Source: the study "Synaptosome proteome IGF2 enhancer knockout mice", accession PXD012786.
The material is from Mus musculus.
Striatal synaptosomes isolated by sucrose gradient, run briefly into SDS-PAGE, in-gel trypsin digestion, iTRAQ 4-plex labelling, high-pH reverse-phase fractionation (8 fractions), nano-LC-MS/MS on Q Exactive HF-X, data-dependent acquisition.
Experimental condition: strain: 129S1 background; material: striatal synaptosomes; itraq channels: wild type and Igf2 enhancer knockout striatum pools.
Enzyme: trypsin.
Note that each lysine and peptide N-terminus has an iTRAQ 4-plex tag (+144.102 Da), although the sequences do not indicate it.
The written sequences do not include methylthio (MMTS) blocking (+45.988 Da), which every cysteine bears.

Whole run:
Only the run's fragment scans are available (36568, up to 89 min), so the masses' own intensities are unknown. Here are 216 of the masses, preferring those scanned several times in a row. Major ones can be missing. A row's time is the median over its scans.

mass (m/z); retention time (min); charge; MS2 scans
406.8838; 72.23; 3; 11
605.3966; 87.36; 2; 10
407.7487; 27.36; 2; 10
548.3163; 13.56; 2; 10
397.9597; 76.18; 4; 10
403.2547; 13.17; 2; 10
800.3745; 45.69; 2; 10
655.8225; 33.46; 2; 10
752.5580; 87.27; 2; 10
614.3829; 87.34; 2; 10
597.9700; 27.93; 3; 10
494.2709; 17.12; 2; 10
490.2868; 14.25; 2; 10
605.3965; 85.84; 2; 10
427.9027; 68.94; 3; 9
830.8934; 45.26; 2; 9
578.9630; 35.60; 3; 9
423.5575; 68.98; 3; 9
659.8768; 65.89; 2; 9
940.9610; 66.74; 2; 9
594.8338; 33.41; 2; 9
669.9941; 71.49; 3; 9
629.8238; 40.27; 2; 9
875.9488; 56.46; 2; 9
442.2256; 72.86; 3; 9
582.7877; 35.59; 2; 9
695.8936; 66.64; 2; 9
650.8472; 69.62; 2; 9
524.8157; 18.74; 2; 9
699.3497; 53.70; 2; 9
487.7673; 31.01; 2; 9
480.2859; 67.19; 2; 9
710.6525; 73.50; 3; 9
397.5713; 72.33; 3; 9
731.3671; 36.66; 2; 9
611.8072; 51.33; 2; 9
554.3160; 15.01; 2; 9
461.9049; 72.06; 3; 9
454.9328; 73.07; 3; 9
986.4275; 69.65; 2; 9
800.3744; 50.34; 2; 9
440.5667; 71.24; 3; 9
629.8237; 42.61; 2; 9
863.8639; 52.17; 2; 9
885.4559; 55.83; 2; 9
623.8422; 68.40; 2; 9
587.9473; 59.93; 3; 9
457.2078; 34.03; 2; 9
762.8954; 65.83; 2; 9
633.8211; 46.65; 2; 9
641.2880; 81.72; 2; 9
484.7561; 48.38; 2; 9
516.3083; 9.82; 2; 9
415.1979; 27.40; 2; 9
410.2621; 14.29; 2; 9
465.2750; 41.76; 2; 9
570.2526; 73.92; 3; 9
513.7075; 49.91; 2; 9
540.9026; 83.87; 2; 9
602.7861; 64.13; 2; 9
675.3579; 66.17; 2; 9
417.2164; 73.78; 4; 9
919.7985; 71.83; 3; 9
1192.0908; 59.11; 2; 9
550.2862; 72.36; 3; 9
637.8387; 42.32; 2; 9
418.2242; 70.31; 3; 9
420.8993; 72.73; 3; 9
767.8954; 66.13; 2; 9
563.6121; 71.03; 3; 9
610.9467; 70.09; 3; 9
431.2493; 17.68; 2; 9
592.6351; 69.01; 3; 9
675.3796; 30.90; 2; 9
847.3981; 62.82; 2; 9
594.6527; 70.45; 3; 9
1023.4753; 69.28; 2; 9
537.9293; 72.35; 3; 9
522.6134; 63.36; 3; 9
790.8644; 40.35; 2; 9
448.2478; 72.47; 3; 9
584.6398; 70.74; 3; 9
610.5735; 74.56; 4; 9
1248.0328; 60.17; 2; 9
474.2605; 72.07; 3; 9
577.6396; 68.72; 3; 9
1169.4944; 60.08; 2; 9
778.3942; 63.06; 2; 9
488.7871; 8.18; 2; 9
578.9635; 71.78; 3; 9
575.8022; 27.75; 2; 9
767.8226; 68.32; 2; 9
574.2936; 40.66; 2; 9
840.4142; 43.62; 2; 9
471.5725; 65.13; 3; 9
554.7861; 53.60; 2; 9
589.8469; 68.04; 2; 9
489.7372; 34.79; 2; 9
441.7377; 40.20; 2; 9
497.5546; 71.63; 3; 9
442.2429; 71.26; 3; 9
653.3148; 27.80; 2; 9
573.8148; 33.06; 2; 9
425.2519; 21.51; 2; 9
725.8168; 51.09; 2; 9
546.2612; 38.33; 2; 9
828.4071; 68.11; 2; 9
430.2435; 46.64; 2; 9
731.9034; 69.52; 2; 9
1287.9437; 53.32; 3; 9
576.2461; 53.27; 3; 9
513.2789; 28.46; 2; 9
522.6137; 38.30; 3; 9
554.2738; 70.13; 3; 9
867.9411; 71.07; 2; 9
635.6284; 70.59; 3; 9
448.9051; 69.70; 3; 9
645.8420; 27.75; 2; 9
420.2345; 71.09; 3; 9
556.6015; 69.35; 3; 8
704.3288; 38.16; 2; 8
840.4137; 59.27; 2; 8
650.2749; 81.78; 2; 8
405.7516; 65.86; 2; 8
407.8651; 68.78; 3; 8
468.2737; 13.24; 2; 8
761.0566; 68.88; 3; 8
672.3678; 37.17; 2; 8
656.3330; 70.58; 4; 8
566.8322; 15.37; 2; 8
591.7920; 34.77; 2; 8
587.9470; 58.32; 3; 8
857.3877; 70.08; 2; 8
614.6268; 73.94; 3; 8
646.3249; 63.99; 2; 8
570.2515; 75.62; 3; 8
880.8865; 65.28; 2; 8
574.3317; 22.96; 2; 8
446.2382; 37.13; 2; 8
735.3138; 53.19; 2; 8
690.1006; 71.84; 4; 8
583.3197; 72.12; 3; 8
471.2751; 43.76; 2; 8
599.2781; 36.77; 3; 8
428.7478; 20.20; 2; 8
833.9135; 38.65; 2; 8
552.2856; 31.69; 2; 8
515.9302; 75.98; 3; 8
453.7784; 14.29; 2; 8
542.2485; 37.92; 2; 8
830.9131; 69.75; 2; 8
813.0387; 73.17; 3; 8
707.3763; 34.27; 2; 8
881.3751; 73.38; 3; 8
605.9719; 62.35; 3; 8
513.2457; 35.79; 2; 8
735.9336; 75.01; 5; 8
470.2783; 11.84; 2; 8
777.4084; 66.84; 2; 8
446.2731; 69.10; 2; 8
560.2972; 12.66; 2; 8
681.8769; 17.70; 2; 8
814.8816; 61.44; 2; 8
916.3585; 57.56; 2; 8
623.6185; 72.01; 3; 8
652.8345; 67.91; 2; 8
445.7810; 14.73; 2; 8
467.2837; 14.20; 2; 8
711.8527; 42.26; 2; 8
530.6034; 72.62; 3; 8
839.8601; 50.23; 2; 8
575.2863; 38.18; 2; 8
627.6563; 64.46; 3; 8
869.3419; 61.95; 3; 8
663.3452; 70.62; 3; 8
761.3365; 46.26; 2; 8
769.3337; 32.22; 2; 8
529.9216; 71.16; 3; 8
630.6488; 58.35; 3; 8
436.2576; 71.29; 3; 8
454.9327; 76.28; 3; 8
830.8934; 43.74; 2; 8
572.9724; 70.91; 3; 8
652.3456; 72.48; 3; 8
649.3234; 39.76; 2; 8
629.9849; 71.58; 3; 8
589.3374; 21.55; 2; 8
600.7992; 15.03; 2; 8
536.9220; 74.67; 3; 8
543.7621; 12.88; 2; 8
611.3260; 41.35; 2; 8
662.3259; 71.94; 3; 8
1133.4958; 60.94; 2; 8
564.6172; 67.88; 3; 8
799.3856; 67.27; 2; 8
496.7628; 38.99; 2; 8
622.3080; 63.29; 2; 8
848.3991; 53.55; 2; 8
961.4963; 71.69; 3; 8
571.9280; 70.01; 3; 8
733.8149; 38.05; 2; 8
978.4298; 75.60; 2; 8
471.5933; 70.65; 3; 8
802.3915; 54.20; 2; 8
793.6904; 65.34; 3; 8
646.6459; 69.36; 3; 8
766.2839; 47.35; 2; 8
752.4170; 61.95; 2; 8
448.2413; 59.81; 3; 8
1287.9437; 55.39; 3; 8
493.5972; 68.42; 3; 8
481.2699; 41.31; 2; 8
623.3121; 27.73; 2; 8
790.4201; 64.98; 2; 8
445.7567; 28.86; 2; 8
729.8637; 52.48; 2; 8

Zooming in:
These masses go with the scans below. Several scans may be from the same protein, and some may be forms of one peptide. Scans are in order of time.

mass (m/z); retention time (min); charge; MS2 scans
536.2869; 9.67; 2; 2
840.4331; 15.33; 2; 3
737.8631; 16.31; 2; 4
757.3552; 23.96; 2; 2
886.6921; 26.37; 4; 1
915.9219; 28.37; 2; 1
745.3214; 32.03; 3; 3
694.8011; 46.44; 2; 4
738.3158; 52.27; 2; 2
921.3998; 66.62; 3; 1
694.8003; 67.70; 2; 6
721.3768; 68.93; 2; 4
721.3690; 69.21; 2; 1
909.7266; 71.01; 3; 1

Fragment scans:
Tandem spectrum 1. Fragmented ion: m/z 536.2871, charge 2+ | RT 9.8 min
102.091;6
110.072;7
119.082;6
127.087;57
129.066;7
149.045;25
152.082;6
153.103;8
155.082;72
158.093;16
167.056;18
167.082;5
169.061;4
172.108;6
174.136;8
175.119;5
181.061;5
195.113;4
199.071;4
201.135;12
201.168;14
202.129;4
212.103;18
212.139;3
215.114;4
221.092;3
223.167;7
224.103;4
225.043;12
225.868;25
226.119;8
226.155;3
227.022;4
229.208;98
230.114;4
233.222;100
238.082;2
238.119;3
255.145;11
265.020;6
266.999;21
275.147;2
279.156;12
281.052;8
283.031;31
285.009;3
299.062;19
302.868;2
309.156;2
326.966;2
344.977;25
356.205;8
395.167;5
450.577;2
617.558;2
Ions assigned: none made
First choice: unknown

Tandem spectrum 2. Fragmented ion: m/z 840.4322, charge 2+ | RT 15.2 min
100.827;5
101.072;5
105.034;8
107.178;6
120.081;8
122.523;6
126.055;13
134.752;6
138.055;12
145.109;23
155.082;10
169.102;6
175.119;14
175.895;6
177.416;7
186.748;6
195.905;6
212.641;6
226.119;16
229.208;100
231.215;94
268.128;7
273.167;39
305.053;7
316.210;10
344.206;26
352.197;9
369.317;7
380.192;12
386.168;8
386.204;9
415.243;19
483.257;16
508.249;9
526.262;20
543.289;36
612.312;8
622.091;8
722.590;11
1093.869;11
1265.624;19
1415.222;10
Ions assigned:
273.167 → b1
543.289 → y5
344.206 → b2
145.109 → intact tag
526.262 → y5-NH3
1265.624 → y12
415.243 → b3
226.119 → internal APG
175.119 → y1
380.192 → internal PGPQ
316.210 → a2
508.249 → internal PGPQQ
101.072 → imm(Q)
First choice: QAAPGPQQSQPPSSR (very likely, 90%)

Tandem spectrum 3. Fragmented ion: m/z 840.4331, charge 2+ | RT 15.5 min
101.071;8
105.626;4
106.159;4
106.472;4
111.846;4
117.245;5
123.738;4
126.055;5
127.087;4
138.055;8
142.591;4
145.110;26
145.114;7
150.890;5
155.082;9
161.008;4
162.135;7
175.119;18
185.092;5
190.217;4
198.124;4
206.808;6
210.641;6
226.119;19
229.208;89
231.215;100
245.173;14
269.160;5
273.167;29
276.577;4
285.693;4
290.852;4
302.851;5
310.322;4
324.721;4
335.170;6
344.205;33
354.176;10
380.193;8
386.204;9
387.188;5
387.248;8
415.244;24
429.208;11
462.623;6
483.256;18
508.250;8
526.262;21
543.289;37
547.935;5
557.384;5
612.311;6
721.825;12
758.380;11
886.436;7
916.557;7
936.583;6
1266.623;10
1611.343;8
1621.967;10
Same precursor as scan 2 and at about the same time. Shared peaks include scan 2's b1, b2, b3, y1 and y5.
Ions assigned:
543.289 → y5
344.205 → b2
273.167 → b1
145.110 → intact tag
415.244 → b3
526.262 → y5-NH3
226.119 → internal APG
175.119 → y1
245.173 → a1
758.380 → y7
429.208 → y4-NH3
354.176 → internal PQQ
101.071 → imm(Q)
380.193 → internal PGPQ
387.248 → a3
508.250 → internal PGPQQ
886.436 → y8
First choice: QAAPGPQQSQPPSSR (near certain, 99%)

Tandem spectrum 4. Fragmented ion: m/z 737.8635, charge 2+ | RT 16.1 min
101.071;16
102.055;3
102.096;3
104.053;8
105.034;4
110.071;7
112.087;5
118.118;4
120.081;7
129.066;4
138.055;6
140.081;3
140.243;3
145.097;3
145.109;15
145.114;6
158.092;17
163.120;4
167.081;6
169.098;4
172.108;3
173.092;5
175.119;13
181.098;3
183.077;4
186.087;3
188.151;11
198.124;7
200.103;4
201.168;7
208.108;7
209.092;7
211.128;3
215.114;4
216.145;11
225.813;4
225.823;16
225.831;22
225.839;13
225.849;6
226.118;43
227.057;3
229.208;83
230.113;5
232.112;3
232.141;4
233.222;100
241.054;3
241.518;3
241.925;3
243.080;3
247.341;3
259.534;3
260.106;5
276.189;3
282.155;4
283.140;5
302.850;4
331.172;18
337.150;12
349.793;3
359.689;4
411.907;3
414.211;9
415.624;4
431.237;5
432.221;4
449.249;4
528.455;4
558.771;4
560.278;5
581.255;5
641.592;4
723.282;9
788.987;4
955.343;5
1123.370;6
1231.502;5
Ions assigned:
331.172 → b2
158.092 → y1-NH3
101.071 → imm(Q)
145.109 → intact tag
175.119 → y1
188.151 → a1
216.145 → b1
414.211 → b3-H2O
104.053 → imm(M)
112.087 → imm(R-NH3)
560.278 → b4
432.221 → b3
215.114 → y2-NH3
232.141 → y2
First choice: ADTQAQPQMQGR (near certain, 99%)

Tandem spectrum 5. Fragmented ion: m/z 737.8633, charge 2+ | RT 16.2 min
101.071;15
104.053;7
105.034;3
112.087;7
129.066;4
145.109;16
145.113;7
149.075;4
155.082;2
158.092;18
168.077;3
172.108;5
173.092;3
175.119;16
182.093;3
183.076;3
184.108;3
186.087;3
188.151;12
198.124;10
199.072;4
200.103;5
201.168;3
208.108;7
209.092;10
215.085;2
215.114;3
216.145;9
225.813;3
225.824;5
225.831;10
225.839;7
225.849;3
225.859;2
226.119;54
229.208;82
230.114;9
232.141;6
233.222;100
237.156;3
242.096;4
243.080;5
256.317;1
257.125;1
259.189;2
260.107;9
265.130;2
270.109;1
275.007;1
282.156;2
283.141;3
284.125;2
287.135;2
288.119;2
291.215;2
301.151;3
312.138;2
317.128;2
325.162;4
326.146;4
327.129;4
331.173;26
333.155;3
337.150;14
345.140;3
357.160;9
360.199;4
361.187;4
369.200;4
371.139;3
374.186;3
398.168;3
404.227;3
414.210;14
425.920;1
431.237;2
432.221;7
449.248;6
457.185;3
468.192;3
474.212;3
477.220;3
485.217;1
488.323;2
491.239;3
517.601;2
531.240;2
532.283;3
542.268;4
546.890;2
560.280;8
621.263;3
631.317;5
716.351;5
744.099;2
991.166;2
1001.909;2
The same precursor as scan 4 and at about the same time. Recurring here: scan 4's b1, b2, b3, b4, y1 and y2.
Ions assigned:
331.173 → b2
158.092 → y1-NH3
145.109 → intact tag
175.119 → y1
101.071 → imm(Q)
414.210 → b3-H2O
188.151 → a1
216.145 → b1
357.160 → internal PQM
560.280 → b4
104.053 → imm(M)
432.221 → b3
112.087 → imm(R-NH3)
232.141 → y2
631.317 → b5
716.351 → y6
327.129 → internal DTQ-H2O
360.199 → y3
542.268 → b4-H2O
301.151 → internal TQA
215.114 → y2-NH3
532.283 → a4
474.212 → y4-NH3
283.141 → internal TQA-H2O
345.140 → internal DTQ
404.227 → a3
491.239 → y4
317.128 → internal MQG
485.217 → internal QPQM
First choice: ADTQAQPQMQGR (near certain, 99%)

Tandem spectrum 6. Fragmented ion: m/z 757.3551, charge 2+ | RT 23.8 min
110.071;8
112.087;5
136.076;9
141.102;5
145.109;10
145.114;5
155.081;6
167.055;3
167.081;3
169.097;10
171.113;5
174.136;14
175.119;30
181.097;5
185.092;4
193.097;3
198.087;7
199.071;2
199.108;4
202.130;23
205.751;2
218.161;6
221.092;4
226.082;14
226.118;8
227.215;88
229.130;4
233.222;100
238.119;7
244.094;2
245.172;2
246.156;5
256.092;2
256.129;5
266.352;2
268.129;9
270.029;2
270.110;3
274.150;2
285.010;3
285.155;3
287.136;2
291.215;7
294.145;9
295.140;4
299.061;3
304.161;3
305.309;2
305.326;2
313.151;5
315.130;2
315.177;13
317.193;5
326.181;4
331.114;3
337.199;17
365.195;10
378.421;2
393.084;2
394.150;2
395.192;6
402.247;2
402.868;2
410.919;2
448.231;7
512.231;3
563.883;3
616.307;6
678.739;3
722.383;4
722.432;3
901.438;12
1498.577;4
Ions assigned:
175.119 → y1
202.130 → b1
337.199 → a2
174.136 → a1
901.438 → y9
365.195 → b2
145.109 → intact tag
136.076 → imm(Y)
226.118 → internal PAG
448.231 → b3-CH4SO
238.119 → internal SPA-H2O
616.307 → y6
112.087 → imm(R-NH3)
256.129 → internal SPA
313.151 → internal SPAG
512.231 → b3
304.161 → y2
287.136 → y2-NH3
First choice: GYM(+15.99)TPTSPAGSER (near certain, 99%)

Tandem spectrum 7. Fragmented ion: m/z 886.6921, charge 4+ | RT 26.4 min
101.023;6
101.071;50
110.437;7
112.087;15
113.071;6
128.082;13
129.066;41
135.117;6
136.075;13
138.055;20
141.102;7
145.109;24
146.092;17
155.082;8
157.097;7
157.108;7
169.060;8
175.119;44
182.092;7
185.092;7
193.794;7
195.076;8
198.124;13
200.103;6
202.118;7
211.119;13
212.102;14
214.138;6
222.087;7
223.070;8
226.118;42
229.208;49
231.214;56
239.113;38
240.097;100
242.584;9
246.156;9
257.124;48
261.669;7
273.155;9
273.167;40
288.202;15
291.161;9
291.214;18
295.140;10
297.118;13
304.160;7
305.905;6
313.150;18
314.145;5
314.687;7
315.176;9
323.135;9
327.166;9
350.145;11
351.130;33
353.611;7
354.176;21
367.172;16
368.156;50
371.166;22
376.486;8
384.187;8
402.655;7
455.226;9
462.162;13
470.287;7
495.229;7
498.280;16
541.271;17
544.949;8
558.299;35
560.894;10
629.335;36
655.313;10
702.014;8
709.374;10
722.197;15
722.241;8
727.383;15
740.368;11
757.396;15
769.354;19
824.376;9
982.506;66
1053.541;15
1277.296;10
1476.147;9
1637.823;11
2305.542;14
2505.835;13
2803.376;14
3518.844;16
Ions assigned:
982.506 → y9
101.071 → imm(Q)
175.119 → y1
273.167 → b1
629.335 → y6
558.299 → y5
145.109 → intact tag
354.176 → internal PQQ
313.150 → internal PSQ
541.271 → y5-NH3
498.280 → b3
1053.541 → y10
757.396 → y7
727.383 → b5
112.087 → imm(R-NH3)
740.368 → y7-NH3
295.140 → internal PSQ-H2O
709.374 → b5-H2O
246.156 → y2
455.226 → internal PQTQ
327.166 → internal PQT
384.187 → internal QAPS
470.287 → a3
157.108 → y1-H2O
314.145 → internal QQG
First choice: QPQTQQQQQQQQQQQGLGQQAPQQAPSQAR (very likely, 90%)

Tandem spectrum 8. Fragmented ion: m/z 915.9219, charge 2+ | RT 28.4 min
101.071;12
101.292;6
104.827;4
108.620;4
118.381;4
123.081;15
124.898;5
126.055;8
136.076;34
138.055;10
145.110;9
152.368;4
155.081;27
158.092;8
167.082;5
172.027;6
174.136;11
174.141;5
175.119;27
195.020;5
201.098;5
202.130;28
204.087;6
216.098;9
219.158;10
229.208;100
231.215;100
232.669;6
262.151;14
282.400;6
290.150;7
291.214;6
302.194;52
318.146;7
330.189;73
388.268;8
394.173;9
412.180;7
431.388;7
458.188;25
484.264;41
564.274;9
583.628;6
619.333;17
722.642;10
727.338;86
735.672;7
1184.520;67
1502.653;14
Ions assigned:
727.338 → y6
330.189 → b2
1184.520 → y11
302.194 → a2
484.264 → b4
136.076 → imm(Y)
202.130 → b1
175.119 → y1
155.081 → internal PG
458.188 → internal PSSAD
262.151 → y2
101.071 → imm(Q)
174.136 → a1
145.110 → intact tag
216.098 → internal SQ
564.274 → y5
158.092 → y1-NH3
318.146 → internal PGY
First choice: GQPGYPSSADYSQSSR (near certain, 99%)

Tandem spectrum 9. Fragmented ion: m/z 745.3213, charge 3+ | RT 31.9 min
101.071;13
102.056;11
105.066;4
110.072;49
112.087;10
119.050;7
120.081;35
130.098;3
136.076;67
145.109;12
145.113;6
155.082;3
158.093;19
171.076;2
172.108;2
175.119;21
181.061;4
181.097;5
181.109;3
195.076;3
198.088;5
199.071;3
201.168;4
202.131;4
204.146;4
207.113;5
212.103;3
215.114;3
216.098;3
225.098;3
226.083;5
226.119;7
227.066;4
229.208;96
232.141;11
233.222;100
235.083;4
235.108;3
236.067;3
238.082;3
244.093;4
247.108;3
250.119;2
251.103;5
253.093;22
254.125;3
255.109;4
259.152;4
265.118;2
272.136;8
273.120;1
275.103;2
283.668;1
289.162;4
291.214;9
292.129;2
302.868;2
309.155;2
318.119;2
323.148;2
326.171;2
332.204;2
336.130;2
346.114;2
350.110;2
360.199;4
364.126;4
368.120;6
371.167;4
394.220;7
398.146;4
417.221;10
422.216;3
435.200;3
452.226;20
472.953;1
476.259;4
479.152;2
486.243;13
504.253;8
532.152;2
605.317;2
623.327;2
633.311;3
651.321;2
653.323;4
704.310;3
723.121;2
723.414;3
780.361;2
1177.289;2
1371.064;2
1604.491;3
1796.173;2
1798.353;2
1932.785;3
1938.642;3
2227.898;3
Ions assigned:
136.076 → imm(Y)
110.072 → imm(H)
120.081 → imm(F)
175.119 → y1
452.226 → y4
158.093 → y1-NH3
486.243 → b4-H2O
101.071 → imm(Q)
145.109 → intact tag
102.056 → imm(E)
232.141 → b1
417.221 → b3
112.087 → imm(R-NH3)
504.253 → b4
272.136 → y3-NH3
368.120 → internal DHD
255.109 → internal QGS-H2O
360.199 → b2
476.259 → a4
289.162 → y3
204.146 → a1
215.114 → y2-NH3
435.200 → y4-NH3
633.311 → b5-H2O
704.310 → y6
332.204 → a2
651.321 → b5
292.129 → internal GSF
780.361 → b6
623.327 → a5
273.120 → internal QGS
First choice: SQGSFEYQDTQDHDYGGR (near certain, 99%)

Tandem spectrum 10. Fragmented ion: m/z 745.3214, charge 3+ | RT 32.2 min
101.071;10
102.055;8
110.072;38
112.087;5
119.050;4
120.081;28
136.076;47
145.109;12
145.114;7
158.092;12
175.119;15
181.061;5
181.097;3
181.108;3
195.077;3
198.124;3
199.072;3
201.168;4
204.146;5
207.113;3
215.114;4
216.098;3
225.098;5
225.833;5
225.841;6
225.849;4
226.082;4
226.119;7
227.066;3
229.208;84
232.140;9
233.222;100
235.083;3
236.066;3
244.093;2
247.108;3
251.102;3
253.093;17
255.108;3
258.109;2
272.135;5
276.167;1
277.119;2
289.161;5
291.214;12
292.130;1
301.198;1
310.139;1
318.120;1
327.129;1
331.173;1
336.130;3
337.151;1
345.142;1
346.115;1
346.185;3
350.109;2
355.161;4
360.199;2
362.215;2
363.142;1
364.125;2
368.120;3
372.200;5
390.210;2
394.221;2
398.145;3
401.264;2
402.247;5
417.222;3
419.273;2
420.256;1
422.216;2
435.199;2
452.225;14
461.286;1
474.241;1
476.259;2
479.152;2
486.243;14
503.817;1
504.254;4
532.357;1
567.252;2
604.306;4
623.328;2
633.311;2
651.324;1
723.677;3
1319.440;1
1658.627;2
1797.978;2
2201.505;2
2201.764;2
Same precursor as scan 9 and at about the same time. Recurring here: scan 9's b1, b2, b3, b4, b5, y1, y3 and y4.
Ions assigned:
136.076 → imm(Y)
110.072 → imm(H)
120.081 → imm(F)
175.119 → y1
486.243 → b4-H2O
452.225 → y4
145.109 → intact tag
158.092 → y1-NH3
101.071 → imm(Q)
232.140 → b1
102.055 → imm(E)
289.161 → y3
272.135 → y3-NH3
112.087 → imm(R-NH3)
204.146 → a1
504.254 → b4
215.114 → y2-NH3
417.222 → b3
368.120 → internal DHD
476.259 → a4
435.199 → y4-NH3
633.311 → b5-H2O
360.199 → b2
567.252 → y5
623.328 → a5
651.324 → b5
327.129 → internal QDT-H2O
345.142 → internal QDT
292.130 → internal GSF
First choice: SQGSFEYQDTQDHDYGGR (near certain, 99%)

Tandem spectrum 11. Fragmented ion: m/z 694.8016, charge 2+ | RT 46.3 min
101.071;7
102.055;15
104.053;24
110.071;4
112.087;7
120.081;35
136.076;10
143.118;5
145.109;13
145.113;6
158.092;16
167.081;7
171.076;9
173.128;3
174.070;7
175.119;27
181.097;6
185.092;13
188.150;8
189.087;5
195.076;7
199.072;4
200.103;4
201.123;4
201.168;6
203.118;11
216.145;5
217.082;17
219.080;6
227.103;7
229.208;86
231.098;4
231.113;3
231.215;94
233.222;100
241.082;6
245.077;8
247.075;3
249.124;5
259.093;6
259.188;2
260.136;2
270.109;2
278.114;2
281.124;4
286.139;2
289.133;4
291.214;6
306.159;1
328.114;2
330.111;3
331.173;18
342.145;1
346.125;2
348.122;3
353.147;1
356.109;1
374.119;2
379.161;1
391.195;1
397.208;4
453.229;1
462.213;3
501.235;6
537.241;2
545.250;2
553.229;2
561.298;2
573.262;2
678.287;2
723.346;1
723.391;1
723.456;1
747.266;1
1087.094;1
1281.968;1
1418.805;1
Ions assigned:
120.081 → imm(F)
175.119 → y1
104.053 → imm(M)
331.173 → b2
158.092 → y1-NH3
102.055 → imm(E)
145.109 → intact tag
188.150 → a1
112.087 → imm(R-NH3)
216.145 → b1
289.133 → y2-NH3
330.111 → internal DMT-H2O
348.122 → internal DMT
462.213 → b3
346.125 → internal TDE
374.119 → internal DEE
678.287 → b5
545.250 → b4-H2O
328.114 → internal TDE-H2O
306.159 → y2
356.109 → internal DEE-H2O
453.229 → y3
First choice: ADMTDEEFMR (near certain, 99%)

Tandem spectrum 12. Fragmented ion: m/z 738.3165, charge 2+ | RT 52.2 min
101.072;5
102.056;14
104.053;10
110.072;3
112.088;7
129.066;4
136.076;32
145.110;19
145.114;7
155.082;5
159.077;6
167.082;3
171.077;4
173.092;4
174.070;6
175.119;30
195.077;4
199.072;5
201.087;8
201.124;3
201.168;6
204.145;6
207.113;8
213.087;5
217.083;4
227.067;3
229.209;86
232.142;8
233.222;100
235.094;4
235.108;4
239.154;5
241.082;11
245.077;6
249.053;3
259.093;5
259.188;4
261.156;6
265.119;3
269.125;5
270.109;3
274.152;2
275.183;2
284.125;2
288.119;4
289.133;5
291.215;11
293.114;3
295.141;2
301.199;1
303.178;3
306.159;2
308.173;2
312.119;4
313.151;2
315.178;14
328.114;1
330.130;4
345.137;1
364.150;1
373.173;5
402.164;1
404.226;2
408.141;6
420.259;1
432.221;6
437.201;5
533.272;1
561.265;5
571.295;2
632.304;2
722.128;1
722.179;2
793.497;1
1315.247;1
Ions assigned:
136.076 → imm(Y)
175.119 → y1
145.110 → intact tag
102.056 → imm(E)
104.053 → imm(M)
232.142 → b1
112.088 → imm(R-NH3)
408.141 → internal YED
204.145 → a1
432.221 → b3
289.133 → y2-NH3
437.201 → y3
561.265 → b4
330.130 → internal AEE
312.119 → internal AEE-H2O
303.178 → b2
404.226 → a3
632.304 → b5
275.183 → a2
306.159 → y2
364.150 → internal EAY
533.272 → a4
First choice: SAEEAYEDMMR (near certain, 99%)

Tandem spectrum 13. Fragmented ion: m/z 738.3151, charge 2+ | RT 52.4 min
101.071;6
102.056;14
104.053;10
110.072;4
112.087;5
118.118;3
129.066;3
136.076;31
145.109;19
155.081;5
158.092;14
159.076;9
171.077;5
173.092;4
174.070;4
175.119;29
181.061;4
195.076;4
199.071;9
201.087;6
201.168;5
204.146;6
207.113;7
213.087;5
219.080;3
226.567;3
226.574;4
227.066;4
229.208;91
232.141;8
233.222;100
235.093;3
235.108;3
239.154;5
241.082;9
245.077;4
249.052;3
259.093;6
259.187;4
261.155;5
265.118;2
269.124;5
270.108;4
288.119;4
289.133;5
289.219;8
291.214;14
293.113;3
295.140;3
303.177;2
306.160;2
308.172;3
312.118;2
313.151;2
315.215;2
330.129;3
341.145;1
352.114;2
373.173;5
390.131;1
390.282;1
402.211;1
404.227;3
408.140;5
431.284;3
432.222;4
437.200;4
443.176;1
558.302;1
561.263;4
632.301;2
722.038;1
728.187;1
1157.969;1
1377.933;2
Same precursor as scan 12 and at about the same time. The peaks in common include scan 12's b1, b2, b3, b4, b5, y1, y2 and y3.
Ions assigned:
136.076 → imm(Y)
175.119 → y1
145.109 → intact tag
102.056 → imm(E)
158.092 → y1-NH3
104.053 → imm(M)
232.141 → b1
204.146 → a1
289.133 → y2-NH3
408.140 → internal YED
112.087 → imm(R-NH3)
437.200 → y3
561.263 → b4
432.222 → b3
404.227 → a3
330.129 → internal AEE
303.177 → b2
312.118 → internal AEE-H2O
306.160 → y2
632.301 → b5
390.131 → internal YED-H2O
First choice: SAEEAYEDMMR (near certain, 99%)

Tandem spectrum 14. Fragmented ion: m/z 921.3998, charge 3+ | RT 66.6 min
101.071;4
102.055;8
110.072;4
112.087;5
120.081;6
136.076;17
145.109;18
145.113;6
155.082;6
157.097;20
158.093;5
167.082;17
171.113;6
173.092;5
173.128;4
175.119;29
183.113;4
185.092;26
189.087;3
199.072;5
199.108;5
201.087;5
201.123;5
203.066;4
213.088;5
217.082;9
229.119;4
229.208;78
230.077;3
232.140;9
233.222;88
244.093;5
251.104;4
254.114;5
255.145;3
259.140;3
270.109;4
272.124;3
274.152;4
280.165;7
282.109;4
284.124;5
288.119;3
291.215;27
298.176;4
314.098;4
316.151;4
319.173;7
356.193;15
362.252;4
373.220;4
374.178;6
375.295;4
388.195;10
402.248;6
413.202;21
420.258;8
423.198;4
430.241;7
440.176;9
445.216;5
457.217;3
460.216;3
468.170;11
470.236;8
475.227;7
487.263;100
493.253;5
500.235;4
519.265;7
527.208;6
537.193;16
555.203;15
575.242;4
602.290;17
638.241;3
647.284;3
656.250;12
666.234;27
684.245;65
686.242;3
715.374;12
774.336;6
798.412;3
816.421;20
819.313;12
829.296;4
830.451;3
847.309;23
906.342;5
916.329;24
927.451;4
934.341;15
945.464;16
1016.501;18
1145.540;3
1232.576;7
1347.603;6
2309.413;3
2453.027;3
Ions assigned:
487.263 → y5
684.245 → b5
175.119 → y1
666.234 → b5-H2O
185.092 → internal SP
916.329 → b7-H2O
847.309 → b6
413.202 → internal PSLD
816.421 → y8
157.097 → internal SP-CO
1016.501 → y10
145.109 → intact tag
167.082 → internal SP-H2O
136.076 → imm(Y)
602.290 → y6
537.193 → b4-H2O
945.464 → y9
555.203 → b4
356.193 → y3-NH3
934.341 → b7
819.313 → a6
715.374 → y7
656.250 → a5
468.170 → b3
440.176 → a3
232.140 → b1
217.082 → internal SE
102.055 → imm(E)
470.236 → y5-NH3
1232.576 → y12
319.173 → b2
280.165 → internal PSL-H2O
430.241 → y4
171.113 → internal PT-CO
155.082 → internal GP
1347.603 → y13
527.208 → a4
201.087 → internal EA
112.087 → imm(R-NH3)
199.072 → internal SE-H2O
201.123 → internal SL
158.093 → y1-NH3
906.342 → a7
199.108 → internal PT
173.092 → internal EA-CO
254.114 → internal SPS-H2O
927.451 → y9-H2O
229.119 → internal LD
373.220 → y3
316.151 → internal SLD
173.128 → internal SL-CO
203.066 → internal DS
183.113 → internal SL-H2O
829.296 → b6-H2O
270.109 → internal SEA-H2O
298.176 → internal PSL
251.104 → internal YS
500.235 → internal PSLDS
288.119 → internal SEA
189.087 → internal SE-CO
272.124 → internal SPS
230.077 → internal DGG
798.412 → y8-H2O
259.140 → y2-NH3
1145.540 → y11
First choice: SSCSEYSPSPSLDSEAETLDGGPTR (near certain, 99%)

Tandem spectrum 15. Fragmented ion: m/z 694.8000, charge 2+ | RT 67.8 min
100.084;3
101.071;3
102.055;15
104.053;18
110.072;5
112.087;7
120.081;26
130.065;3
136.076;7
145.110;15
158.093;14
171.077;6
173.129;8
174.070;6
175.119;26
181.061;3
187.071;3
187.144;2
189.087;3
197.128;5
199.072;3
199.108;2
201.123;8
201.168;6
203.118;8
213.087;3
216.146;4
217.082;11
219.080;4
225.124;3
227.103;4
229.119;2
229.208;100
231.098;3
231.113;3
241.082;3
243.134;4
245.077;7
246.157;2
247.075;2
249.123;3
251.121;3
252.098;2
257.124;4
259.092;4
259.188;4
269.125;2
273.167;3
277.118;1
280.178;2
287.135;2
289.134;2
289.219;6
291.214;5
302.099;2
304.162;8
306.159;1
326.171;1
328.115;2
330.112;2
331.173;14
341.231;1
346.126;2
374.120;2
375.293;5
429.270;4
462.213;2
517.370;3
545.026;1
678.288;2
Same precursor as scan 11, but 21 min later. Shared peaks include scan 11's b1, b2, b3, b5, y1 and y2.
Ions assigned:
120.081 → imm(F)
175.119 → y1
104.053 → imm(M)
145.110 → intact tag
102.055 → imm(E)
158.093 → y1-NH3
331.173 → b2
112.087 → imm(R-NH3)
216.146 → b1
289.134 → y2-NH3
346.126 → internal TDE
328.115 → internal TDE-H2O
462.213 → b3
374.120 → internal DEE
678.288 → b5
306.159 → y2
First choice: ADMTDEEFMR (near certain, 99%)

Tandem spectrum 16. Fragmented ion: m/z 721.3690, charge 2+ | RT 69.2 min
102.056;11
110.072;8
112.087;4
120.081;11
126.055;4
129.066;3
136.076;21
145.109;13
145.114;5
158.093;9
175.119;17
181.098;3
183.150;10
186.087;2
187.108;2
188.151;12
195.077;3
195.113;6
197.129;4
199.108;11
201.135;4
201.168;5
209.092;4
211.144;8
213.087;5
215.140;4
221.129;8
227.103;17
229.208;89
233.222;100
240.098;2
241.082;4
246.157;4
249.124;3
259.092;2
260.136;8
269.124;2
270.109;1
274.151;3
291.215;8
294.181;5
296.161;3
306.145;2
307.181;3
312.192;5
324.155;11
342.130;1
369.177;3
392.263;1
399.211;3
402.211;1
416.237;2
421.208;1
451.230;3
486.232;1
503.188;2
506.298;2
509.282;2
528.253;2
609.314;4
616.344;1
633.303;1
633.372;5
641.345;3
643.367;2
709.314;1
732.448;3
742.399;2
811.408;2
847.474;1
Ions assigned: none made
First choice: none found

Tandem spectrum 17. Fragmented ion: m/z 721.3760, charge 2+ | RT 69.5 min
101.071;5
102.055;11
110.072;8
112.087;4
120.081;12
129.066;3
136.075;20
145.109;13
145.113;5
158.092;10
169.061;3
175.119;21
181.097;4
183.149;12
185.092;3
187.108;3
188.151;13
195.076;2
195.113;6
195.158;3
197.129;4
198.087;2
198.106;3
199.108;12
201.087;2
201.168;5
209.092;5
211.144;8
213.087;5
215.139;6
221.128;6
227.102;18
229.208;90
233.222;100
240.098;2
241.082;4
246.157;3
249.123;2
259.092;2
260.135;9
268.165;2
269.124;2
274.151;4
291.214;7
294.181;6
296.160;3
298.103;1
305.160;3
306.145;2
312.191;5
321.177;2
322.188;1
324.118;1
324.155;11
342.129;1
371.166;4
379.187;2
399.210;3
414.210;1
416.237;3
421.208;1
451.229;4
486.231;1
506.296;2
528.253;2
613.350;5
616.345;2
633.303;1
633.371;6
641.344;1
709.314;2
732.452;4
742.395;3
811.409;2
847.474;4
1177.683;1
Ions assigned:
175.119 → y1
145.109 → intact tag
120.081 → imm(F)
102.055 → imm(E)
158.092 → y1-NH3
260.135 → b1
633.371 → y5
112.087 → imm(R-NH3)
305.160 → y2-NH3
616.345 → y5-NH3
486.231 → b3
322.188 → y2
First choice: DPEPPEPLTFR (very likely, 90%)

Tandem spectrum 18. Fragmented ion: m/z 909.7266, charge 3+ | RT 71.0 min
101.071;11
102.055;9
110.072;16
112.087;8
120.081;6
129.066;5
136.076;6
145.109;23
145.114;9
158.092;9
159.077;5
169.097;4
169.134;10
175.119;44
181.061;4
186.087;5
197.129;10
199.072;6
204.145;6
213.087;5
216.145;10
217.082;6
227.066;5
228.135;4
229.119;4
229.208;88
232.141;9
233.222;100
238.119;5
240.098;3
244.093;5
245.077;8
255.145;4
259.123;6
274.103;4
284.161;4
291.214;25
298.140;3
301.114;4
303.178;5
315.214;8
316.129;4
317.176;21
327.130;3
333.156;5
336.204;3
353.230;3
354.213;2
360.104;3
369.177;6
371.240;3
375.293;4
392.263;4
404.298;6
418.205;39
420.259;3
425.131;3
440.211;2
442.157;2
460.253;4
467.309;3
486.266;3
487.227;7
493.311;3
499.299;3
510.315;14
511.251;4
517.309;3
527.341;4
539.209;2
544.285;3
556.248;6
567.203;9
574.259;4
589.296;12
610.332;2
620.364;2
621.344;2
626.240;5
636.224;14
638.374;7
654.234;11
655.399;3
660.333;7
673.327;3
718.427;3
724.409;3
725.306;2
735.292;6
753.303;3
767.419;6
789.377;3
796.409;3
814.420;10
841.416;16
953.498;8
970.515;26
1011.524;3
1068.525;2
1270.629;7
Ions assigned:
175.119 → y1
418.205 → b3
970.515 → y7
145.109 → intact tag
510.315 → y4-NH3
636.224 → b5-H2O
654.234 → b5
101.071 → imm(Q)
102.055 → imm(E)
232.141 → b1
567.203 → b4
158.092 → y1-NH3
112.087 → imm(R-NH3)
953.498 → y7-NH3
638.374 → y5-NH3
1270.629 → y10
767.419 → y6-NH3
735.292 → b6-H2O
204.145 → a1
303.178 → b2
626.240 → a5
301.114 → internal DNA
527.341 → y4
360.104 → internal DDE
353.230 → internal PVR
655.399 → y5
753.303 → b6
725.306 → a6
1068.525 → y8-NH3
539.209 → a4
First choice: SADCSVQTDDEDNADWEQPVRR picked at isotope +1 (near certain, 98%)

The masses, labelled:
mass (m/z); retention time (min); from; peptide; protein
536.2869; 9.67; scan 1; unassigned; -
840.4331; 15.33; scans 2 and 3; QAAPGPQQSQPPSSR; Bsn
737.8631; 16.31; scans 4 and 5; ADTQAQPQMQGR; Bsn
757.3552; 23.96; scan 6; GYM(+15.99)TPTSPAGSER; Bsn
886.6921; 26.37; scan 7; QPQTQQQQQQQQQQQGLGQQAPQQAPSQAR; Bsn
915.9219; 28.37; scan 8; GQPGYPSSADYSQSSR; Bsn
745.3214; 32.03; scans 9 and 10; SQGSFEYQDTQDHDYGGR; Bsn
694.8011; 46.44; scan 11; ADMTDEEFMR; Bsn
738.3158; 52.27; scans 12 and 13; SAEEAYEDMMR; Bsn
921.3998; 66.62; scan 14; SSCSEYSPSPSLDSEAETLDGGPTR; Bsn
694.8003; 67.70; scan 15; ADMTDEEFMR; Bsn
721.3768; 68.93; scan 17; DPEPPEPLTFR; Bsn
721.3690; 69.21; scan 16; unassigned; -
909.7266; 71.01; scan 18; SADCSVQTDDEDNADWEQPVRR picked at isotope +1; Bsn

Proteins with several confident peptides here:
- Scans 2, 3, 4, 5, 6, 7, 8, 9, 10, 11, 12, 13, 14, 15, 17 and 18: 11 peptides of Protein bassoon (Bsn, O88737). These scans cover residues 849-858, 1131-1155, 1193-1203, 1233-1250, 1401-1413, 1951-1961, 2615-2636, 3704-3719, 3748-3774 and 3784-3813 of its 3942 residues.